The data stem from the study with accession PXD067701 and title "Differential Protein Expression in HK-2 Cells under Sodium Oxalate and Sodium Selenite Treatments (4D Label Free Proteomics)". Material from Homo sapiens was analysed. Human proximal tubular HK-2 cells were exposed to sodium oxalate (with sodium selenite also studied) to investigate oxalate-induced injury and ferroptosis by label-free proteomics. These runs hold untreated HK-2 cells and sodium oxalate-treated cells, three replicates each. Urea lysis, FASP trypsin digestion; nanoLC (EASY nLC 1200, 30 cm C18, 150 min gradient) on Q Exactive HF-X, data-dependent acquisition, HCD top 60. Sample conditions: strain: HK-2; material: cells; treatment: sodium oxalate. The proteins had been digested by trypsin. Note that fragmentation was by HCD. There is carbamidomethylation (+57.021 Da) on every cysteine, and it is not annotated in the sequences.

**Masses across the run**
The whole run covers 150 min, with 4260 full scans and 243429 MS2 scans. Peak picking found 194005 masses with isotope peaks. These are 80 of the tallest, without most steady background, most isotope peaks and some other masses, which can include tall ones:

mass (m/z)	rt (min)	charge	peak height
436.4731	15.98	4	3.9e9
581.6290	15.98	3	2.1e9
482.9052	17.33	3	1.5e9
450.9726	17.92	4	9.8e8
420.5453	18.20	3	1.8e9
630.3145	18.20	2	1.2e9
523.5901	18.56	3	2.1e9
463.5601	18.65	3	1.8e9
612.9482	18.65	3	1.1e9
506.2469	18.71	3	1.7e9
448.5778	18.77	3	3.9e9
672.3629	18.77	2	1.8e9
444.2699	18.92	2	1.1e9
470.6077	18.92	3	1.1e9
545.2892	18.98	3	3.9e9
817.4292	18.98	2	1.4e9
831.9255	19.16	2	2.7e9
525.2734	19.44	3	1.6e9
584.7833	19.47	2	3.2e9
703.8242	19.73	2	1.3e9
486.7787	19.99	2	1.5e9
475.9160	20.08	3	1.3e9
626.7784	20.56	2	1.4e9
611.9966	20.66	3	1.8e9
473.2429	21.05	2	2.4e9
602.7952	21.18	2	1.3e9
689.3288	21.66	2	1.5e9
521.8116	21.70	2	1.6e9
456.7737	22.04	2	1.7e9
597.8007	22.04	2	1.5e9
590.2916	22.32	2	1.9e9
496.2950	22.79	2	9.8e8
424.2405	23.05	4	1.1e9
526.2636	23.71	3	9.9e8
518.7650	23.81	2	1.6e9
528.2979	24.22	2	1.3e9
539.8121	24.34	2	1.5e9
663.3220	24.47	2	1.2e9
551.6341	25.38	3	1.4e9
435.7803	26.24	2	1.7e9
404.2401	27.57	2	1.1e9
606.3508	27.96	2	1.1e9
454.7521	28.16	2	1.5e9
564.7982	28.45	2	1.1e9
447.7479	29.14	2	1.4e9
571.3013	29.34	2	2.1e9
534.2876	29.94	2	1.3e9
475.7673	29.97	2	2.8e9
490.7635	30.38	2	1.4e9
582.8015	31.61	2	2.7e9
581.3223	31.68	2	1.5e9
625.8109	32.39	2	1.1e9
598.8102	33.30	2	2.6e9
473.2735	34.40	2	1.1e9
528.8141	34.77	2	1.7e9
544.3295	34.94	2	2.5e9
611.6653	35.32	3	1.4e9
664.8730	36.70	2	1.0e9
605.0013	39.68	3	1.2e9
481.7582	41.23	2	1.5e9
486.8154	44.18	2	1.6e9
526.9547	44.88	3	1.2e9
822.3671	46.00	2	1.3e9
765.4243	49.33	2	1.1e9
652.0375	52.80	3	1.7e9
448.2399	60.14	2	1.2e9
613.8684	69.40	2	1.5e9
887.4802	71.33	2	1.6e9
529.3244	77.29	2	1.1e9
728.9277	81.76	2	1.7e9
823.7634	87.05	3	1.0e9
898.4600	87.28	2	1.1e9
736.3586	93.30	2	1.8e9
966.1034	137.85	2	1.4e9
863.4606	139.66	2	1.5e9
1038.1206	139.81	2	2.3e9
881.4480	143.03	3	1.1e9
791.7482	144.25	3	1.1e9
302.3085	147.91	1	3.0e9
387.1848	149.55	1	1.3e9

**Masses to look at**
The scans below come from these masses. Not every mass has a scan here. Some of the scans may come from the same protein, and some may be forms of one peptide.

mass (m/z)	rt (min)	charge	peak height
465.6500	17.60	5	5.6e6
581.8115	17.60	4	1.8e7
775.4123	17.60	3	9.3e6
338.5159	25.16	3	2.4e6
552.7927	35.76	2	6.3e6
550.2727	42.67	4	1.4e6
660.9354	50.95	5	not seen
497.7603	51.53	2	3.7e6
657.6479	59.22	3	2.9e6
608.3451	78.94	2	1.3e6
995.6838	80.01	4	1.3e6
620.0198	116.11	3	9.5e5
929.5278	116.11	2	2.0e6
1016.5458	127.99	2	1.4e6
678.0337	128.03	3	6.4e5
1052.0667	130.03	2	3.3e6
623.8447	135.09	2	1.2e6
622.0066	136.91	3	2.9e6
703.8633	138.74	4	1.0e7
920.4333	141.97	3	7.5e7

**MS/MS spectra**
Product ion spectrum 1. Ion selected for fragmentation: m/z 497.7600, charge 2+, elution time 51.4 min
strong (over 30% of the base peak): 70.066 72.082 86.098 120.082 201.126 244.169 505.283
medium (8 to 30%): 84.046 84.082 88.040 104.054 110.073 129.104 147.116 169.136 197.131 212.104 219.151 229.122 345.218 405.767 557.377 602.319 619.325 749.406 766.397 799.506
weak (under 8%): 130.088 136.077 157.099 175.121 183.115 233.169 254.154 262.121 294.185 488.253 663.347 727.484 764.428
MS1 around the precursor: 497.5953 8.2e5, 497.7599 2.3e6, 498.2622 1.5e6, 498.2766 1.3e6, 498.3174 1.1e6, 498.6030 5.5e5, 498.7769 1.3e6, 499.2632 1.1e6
Peptide: DLFNPNFK, probability 99%
Protein: Small ribosomal subunit protein mS23 (MRPS23, Q9Y3D9)
Assigned peaks:
70.066 → imm. P
84.082 → imm. K-NH3
86.098 → imm. L/I
88.040 → a1
120.082 → imm. F
129.104 → y1-H2O
130.088 → y1-NH3
147.116 → y1
201.126 → a2
212.104 → internal NP
229.122 → b2
262.121 → internal FN
294.185 → y2
488.253 → y4-NH3
505.283 → y4
619.325 → y5
766.397 → y6

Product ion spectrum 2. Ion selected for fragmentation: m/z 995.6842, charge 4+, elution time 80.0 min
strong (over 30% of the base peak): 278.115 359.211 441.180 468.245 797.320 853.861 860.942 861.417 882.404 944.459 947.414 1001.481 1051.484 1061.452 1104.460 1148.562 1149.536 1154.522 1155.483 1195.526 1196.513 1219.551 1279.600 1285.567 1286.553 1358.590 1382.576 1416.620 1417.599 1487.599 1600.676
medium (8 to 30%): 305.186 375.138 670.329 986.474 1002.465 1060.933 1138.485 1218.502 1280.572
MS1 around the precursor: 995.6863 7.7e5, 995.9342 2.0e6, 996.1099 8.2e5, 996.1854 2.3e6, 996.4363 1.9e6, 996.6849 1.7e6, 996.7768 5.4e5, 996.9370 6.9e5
Peptide: NYYFVSHDQMMQDISNNEYLEYGSHEDAMYGTK, probability 90%
Protein: Peripheral plasma membrane protein CASK (CASK, O14936)
Assigned peaks:
278.115 → b2
305.186 → y3
441.180 → b3
468.245 → y4
670.329 → y6
1060.933 → y18^2
1104.460 → y19^2
1138.485 → y10
1195.526 → y11
1218.502 → y21^2
1358.590 → y12
1487.599 → y13
1600.676 → y14

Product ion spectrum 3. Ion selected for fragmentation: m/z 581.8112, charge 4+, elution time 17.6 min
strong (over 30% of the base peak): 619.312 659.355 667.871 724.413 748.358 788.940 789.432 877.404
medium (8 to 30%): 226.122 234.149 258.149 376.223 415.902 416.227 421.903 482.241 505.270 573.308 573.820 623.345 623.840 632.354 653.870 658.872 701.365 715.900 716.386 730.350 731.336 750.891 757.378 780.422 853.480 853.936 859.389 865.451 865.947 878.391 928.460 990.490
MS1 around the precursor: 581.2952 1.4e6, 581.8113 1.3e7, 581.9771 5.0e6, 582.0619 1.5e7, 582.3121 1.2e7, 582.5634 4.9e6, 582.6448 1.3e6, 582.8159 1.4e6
Peptide: KSEHLSVRPQTALEENETQK, probability 90%
Protein: Small ribosomal subunit protein mS23 (MRPS23, Q9Y3D9)
Assigned peaks:
226.122 → internal PQ
258.149 → y2-NH3
376.223 → y3
421.903 → b11^3
482.241 → b4
505.270 → y4
573.308 → b10-NH3^2
619.312 → y5
623.345 → b11-H2O^2
623.840 → b11-NH3^2
632.354 → b11^2
658.872 → b12-H2O^2
659.355 → b12-NH3^2
667.871 → b12^2
715.900 → b13-NH3^2
724.413 → b13^2
730.350 → y6-H2O
731.336 → y6-NH3
748.358 → y6
780.422 → b14-NH3^2
788.940 → b14^2
859.389 → y7-H2O
865.451 → y15^2
865.947 → y15^2 13C
877.404 → y7
990.490 → y8

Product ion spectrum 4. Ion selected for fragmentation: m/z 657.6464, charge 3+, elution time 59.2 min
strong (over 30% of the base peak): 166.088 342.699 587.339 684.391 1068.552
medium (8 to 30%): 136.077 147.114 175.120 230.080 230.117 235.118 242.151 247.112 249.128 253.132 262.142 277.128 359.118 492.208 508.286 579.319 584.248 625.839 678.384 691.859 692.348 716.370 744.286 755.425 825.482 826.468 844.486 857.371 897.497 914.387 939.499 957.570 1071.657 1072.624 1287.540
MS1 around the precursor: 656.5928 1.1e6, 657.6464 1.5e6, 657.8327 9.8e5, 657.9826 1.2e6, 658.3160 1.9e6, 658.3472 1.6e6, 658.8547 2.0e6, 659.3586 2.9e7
Peptide: PHSDFCLGCAAAPPAPFR, probability 99%
Protein: Tumor necrosis factor receptor superfamily member 12A (TNFRSF12A, Q9NP84)
Assigned peaks:
175.120 → y1
235.118 → b2
342.699 → y6^2
584.248 → b5
587.339 → y5
684.391 → y6
744.286 → b6
755.425 → y7
826.468 → y8
857.371 → b7
897.497 → y9
914.387 → b8
1287.540 → b12

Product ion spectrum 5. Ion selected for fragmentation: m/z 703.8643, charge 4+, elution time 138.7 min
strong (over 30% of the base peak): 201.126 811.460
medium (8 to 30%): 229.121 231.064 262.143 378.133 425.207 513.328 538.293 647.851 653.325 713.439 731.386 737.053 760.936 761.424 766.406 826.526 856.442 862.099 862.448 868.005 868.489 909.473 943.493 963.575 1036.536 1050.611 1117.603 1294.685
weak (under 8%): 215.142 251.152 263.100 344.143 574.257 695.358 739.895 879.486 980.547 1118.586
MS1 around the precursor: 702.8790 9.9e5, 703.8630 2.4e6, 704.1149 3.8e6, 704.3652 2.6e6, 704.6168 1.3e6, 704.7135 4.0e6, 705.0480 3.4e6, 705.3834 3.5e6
Peptide: DLDFLHSVFQDQHLHTLLDLYDK, probability 99%
Protein: Peripheral plasma membrane protein CASK (CASK, O14936)
Assigned peaks:
201.126 → a2
215.142 → internal TL
229.121 → b2
251.152 → internal LH
262.143 → y2
344.143 → b3
425.207 → y3
538.293 → y4
653.325 → y5
737.053 → y18^3
739.895 → y12-NH3^2
766.406 → y6
862.099 → y21^3
862.448 → y7-NH3
879.486 → y7
909.473 → b8-H2O
943.493 → y15^2
980.547 → y8
1036.536 → y17^2
1117.603 → y9

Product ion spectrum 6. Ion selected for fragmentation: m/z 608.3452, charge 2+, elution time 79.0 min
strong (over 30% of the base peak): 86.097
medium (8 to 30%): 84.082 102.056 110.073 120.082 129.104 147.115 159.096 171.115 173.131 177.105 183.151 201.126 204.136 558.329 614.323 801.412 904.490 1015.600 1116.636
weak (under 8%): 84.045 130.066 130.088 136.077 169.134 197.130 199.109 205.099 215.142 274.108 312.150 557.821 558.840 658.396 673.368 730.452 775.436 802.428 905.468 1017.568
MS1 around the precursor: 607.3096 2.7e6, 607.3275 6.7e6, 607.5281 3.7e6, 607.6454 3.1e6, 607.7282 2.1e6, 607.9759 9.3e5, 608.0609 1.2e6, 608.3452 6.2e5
Peptide: TPIEIDMIVGK, probability 99%
Protein: Profilin-2 (PFN2, P35080)
Assigned peaks:
84.045 → imm. E-H2O
84.082 → imm. K-NH3
86.097 → imm. L/I
102.056 → imm. E
129.104 → y1-H2O
130.088 → y1-NH3
147.115 → y1
171.115 → a2
199.109 → b2
204.136 → y2
557.821 → y10^2
775.436 → y7
904.490 → y8
1017.568 → y9

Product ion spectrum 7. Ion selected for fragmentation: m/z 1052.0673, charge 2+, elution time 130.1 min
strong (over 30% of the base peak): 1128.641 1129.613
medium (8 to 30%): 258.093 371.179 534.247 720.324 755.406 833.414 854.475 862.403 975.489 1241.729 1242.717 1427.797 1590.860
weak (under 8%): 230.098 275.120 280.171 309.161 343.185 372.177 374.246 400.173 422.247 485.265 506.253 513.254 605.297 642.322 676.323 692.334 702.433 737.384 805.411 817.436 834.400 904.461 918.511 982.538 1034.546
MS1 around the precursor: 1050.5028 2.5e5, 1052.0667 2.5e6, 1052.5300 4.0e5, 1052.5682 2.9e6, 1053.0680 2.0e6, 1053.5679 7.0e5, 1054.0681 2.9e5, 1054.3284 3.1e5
Peptide: AAPCIYWLPLTDSQIVQK, probability 90%
Protein: Apoptotic chromatin condensation inducer in the nucleus (ACIN1, Q9UKV3)
Assigned peaks:
230.098 → internal PC-CO
258.093 → internal PC
371.179 → internal PCI
372.177 → a4
374.246 → y3
400.173 → b4
513.254 → b5
534.247 → internal PCIY
642.322 → internal PLTDSQ
676.323 → b6
702.433 → y6
720.324 → internal PCIYW
817.436 → y7
833.414 → internal PCIYWL
862.403 → b7
918.511 → y8
975.489 → b8
1128.641 → y10
1241.729 → y11
1427.797 → y12
1590.860 → y13

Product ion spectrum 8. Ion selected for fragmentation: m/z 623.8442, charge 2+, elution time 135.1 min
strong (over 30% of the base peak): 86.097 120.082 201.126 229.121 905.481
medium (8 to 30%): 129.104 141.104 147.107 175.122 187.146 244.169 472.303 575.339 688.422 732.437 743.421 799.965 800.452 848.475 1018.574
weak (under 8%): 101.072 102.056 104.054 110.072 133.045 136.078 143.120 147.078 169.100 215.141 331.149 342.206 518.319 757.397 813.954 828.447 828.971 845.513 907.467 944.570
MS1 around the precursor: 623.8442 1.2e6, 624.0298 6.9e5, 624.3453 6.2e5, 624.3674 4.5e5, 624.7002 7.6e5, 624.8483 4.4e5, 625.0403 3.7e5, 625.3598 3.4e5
Peptide: DLLGCLGMVIR, probability 99%
Protein: G-protein coupled receptor 143 (GPR143, P51810)
Assigned peaks:
86.097 → imm. L/I
104.054 → imm. M
133.045 → imm. C(cam)
175.122 → y1
201.126 → a2
229.121 → b2
331.149 → internal LGC
342.206 → b3
518.319 → y4
575.339 → y5
688.422 → y6
905.481 → y8
1018.574 → y9

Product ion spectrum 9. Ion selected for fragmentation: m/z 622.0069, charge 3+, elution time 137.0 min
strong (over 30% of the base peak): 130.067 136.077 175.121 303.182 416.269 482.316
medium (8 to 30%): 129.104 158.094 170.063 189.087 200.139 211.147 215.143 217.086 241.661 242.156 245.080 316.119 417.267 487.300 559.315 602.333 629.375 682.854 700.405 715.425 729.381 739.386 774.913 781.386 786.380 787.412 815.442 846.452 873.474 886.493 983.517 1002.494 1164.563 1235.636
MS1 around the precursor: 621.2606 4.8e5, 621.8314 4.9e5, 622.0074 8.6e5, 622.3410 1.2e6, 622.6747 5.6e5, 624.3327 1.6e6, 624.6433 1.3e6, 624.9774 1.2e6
Peptide: KPLWFDVYDAFPPLR, probability 99%
Protein: Small ribosomal subunit protein mS23 (MRPS23, Q9Y3D9)
Assigned peaks:
136.077 → imm. Y
158.094 → y1-NH3
175.121 → y1
241.661 → y4^2
482.316 → y4
629.375 → y5
700.405 → y6
787.412 → b6
815.442 → y7
886.493 → b7
1164.563 → b9

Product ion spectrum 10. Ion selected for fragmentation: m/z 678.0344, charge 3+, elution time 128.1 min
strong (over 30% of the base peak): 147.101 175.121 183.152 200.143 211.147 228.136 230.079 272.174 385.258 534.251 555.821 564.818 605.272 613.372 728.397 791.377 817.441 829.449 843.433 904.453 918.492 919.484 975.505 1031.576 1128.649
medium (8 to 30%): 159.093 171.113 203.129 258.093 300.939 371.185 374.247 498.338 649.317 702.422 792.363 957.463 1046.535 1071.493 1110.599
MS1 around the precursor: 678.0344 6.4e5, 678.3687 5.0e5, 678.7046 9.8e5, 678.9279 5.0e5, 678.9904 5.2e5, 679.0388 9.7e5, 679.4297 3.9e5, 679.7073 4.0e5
Relative to scan 7, the neutral mass is about 71.04 Da lighter. Recurring here: that scan's y3, y6, y7 and y8. Moved by the same mass: scan 7's b6 to 605.272 (b5 here), b8 to 904.453 (b7 here).
Peptide: APCIYWLPLTDSQIVQK, probability 90%
Protein: Apoptotic chromatin condensation inducer in the nucleus (ACIN1, Q9UKV3)
Assigned peaks:
159.093 → imm. W
374.247 → y3
555.821 → y10-H2O^2
564.818 → y10^2
605.272 → b5
702.422 → y6
817.441 → y7
904.453 → b7
918.492 → y8
1031.576 → y9
1110.599 → y10-H2O

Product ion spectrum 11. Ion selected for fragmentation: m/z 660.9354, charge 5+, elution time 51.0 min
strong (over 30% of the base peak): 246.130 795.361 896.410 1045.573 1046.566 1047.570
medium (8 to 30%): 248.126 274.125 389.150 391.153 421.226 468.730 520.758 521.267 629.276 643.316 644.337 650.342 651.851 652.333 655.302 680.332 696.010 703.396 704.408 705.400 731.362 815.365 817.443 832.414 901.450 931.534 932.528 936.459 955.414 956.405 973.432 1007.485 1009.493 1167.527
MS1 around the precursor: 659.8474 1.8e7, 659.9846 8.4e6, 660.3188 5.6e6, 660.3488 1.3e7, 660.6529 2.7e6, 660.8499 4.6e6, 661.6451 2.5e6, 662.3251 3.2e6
Peptide: KEIQWESLTTSAAEGAHPSPLMPHENPASGK, probability 60%
Protein: G-protein coupled receptor 143 (GPR143, P51810), if the peptide is right
Assigned peaks:
468.730 → y9^2
643.316 → b11-H2O^2
652.333 → b11^2
731.362 → y14^2
901.450 → b7
936.459 → y9

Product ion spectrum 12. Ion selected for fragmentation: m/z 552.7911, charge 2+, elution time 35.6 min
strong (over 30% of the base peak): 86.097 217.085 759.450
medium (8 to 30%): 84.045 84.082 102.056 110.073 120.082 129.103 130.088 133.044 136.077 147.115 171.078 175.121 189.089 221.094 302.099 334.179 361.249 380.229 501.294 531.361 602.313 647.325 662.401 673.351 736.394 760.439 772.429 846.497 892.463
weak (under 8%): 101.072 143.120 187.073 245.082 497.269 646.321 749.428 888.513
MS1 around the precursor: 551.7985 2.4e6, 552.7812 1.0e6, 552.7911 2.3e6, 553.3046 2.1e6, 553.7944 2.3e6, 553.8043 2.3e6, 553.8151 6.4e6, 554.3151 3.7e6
Peptide: TDEPMGITLK, probability 99%
Protein: Peripheral plasma membrane protein CASK (CASK, O14936)
Assigned peaks:
84.045 → imm. E-H2O
84.082 → imm. K-NH3
86.097 → imm. L/I
102.056 → imm. E
129.103 → y1-H2O
130.088 → y1-NH3
147.115 → y1
189.089 → a2
217.085 → b2
245.082 → internal DE
361.249 → y3
380.229 → y7^2
531.361 → y5
662.401 → y6
759.450 → y7

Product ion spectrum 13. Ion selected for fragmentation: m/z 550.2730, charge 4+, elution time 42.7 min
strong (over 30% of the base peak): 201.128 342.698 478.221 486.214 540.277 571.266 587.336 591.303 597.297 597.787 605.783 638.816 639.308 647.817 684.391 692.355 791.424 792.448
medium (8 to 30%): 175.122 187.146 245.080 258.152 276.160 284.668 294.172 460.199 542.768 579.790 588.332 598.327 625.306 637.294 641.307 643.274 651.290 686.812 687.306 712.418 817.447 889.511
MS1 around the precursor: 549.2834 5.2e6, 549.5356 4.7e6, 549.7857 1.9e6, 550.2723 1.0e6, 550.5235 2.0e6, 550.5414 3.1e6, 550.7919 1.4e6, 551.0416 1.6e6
Compared with scan 4, the neutral mass is about 227.15 Da heavier. The peaks in common include scan 4's y1, y5, y6 and y6^2.
Peptide: ARPHSDFCLGCAAAPPAPFR, probability 90%
Protein: Tumor necrosis factor receptor superfamily member 12A (TNFRSF12A, Q9NP84)
Assigned peaks:
175.122 → y1
294.172 → y5^2
342.698 → y6^2
486.214 → b8^2
542.768 → b9^2
571.266 → b10^2
587.336 → y5
625.306 → y17^3
651.290 → b11^2
684.391 → y6
686.812 → b12^2

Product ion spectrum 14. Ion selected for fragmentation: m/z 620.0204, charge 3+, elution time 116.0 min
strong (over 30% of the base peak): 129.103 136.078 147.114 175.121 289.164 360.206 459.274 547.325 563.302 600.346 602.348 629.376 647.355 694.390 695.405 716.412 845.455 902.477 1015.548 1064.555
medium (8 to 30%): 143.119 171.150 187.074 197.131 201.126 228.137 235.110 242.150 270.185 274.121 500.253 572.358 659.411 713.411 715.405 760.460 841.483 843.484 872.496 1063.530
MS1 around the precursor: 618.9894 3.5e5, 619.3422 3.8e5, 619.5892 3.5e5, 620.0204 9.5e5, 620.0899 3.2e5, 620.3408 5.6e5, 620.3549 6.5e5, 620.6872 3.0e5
Peptide: LGGFGVAIQLGESGLVAGGR, probability 99%
Protein: Peripheral plasma membrane protein CASK (CASK, O14936)
Assigned peaks:
143.119 → a2
175.121 → y1
187.074 → internal GE
228.137 → b3
242.150 → internal IQ
270.185 → internal GLV
289.164 → y3
360.206 → y4
459.274 → y5
563.302 → y12-H2O^2
572.358 → y6
629.376 → y7
716.412 → y8
843.484 → b9
845.455 → y9
902.477 → y10
1015.548 → y11

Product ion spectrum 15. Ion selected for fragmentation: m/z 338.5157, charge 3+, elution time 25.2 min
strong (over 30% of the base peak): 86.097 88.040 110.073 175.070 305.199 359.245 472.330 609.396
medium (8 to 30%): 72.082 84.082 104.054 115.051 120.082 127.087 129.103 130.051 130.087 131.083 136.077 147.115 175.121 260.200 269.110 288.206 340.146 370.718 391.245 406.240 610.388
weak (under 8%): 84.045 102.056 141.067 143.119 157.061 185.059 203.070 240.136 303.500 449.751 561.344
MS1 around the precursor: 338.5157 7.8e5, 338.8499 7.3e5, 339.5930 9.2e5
Peptide: DSAMHLALR, probability 99%
Protein: Nuclear factor NF-kappa-B p100 subunit (NFKB2, Q00653)
Assigned peaks:
86.097 → imm. L/I
88.040 → a1
104.054 → imm. M
110.073 → imm. H
175.121 → y1
185.059 → b2-H2O
203.070 → b2
269.110 → internal MH
288.206 → y2
305.199 → y5^2
340.146 → internal AMH
359.245 → y3
370.718 → y6^2
406.240 → y7^2
449.751 → y8^2
472.330 → y4
609.396 → y5

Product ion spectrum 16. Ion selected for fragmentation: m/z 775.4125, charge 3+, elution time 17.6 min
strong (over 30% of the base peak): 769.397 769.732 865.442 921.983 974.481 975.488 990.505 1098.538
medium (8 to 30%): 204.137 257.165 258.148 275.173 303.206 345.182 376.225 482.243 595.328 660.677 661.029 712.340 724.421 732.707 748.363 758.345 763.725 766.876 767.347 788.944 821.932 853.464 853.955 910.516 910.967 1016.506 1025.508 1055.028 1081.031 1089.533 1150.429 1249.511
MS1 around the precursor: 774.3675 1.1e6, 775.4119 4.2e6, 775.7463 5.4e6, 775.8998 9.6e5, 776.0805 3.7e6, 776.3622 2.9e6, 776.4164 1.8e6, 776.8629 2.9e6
The same neutral mass as scan 3, in a different charge state and at about the same time. The peaks in common include that scan's b4, b13^2, b14^2, y3, y6 and y15^2.
Peptide: KSEHLSVRPQTALEENETQK, probability 99%
Protein: Small ribosomal subunit protein mS23 (MRPS23, Q9Y3D9)
Assigned peaks:
258.148 → y2-NH3
275.173 → y2
345.182 → b3
376.225 → y3
482.243 → b4
595.328 → b5
660.677 → y17^3
724.421 → b13^2
732.707 → y19^3
748.363 → y6
769.397 → prec-H2O^3
769.732 → prec-NH3^3
788.944 → b14^2
821.932 → y14^2
853.464 → b15^2
865.442 → y15^2
921.983 → y16^2
990.505 → y17^2
1016.506 → b18-H2O^2
1025.508 → b18^2
1055.028 → y18^2
1081.031 → b19-NH3^2
1089.533 → b19^2
1098.538 → y19^2

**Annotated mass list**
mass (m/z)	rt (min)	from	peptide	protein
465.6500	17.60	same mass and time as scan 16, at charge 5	KSEHLSVRPQTALEENETQK	MRPS23
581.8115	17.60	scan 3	KSEHLSVRPQTALEENETQK	MRPS23
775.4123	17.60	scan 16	KSEHLSVRPQTALEENETQK	MRPS23
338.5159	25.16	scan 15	DSAMHLALR	NFKB2
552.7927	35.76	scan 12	TDEPMGITLK	CASK
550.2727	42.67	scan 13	ARPHSDFCLGCAAAPPAPFR	TNFRSF12A
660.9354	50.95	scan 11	KEIQWESLTTSAAEGAHPSPLMPHENPASGK (uncertain)	GPR143, if the peptide is right
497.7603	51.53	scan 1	DLFNPNFK	MRPS23
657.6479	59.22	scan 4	PHSDFCLGCAAAPPAPFR	TNFRSF12A
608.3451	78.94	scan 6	TPIEIDMIVGK	PFN2
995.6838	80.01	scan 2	NYYFVSHDQMMQDISNNEYLEYGSHEDAMYGTK	CASK
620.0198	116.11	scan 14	LGGFGVAIQLGESGLVAGGR	CASK
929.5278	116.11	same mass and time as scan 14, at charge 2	LGGFGVAIQLGESGLVAGGR	CASK
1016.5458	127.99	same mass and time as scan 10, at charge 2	APCIYWLPLTDSQIVQK	ACIN1
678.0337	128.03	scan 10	APCIYWLPLTDSQIVQK	ACIN1
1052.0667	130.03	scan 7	AAPCIYWLPLTDSQIVQK	ACIN1
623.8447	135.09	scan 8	DLLGCLGMVIR	GPR143
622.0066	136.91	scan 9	KPLWFDVYDAFPPLR	MRPS23
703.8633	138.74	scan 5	DLDFLHSVFQDQHLHTLLDLYDK	CASK
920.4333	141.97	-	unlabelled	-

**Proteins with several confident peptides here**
- Scans 1, 3, 9 and 16: 3 peptides of Small ribosomal subunit protein mS23 (MRPS23, Q9Y3D9). These scans cover residues 28-42, 86-93 and 150-169 of its 190 residues.
- Scans 2, 5, 12 and 14: 4 peptides of Peripheral plasma membrane protein CASK (CASK, O14936). These scans cover residues 160-179, 367-389, 497-506 and 787-819 of its 926 residues.
- Scans 4 and 13: 2 peptides of Tumor necrosis factor receptor superfamily member 12A (TNFRSF12A, Q9NP84). These scans cover residues 57-76 of its 129 residues.
- Scans 7 and 10: 2 peptides of Apoptotic chromatin condensation inducer in the nucleus (ACIN1, Q9UKV3). These scans cover residues 1220-1237 of its 1341 residues.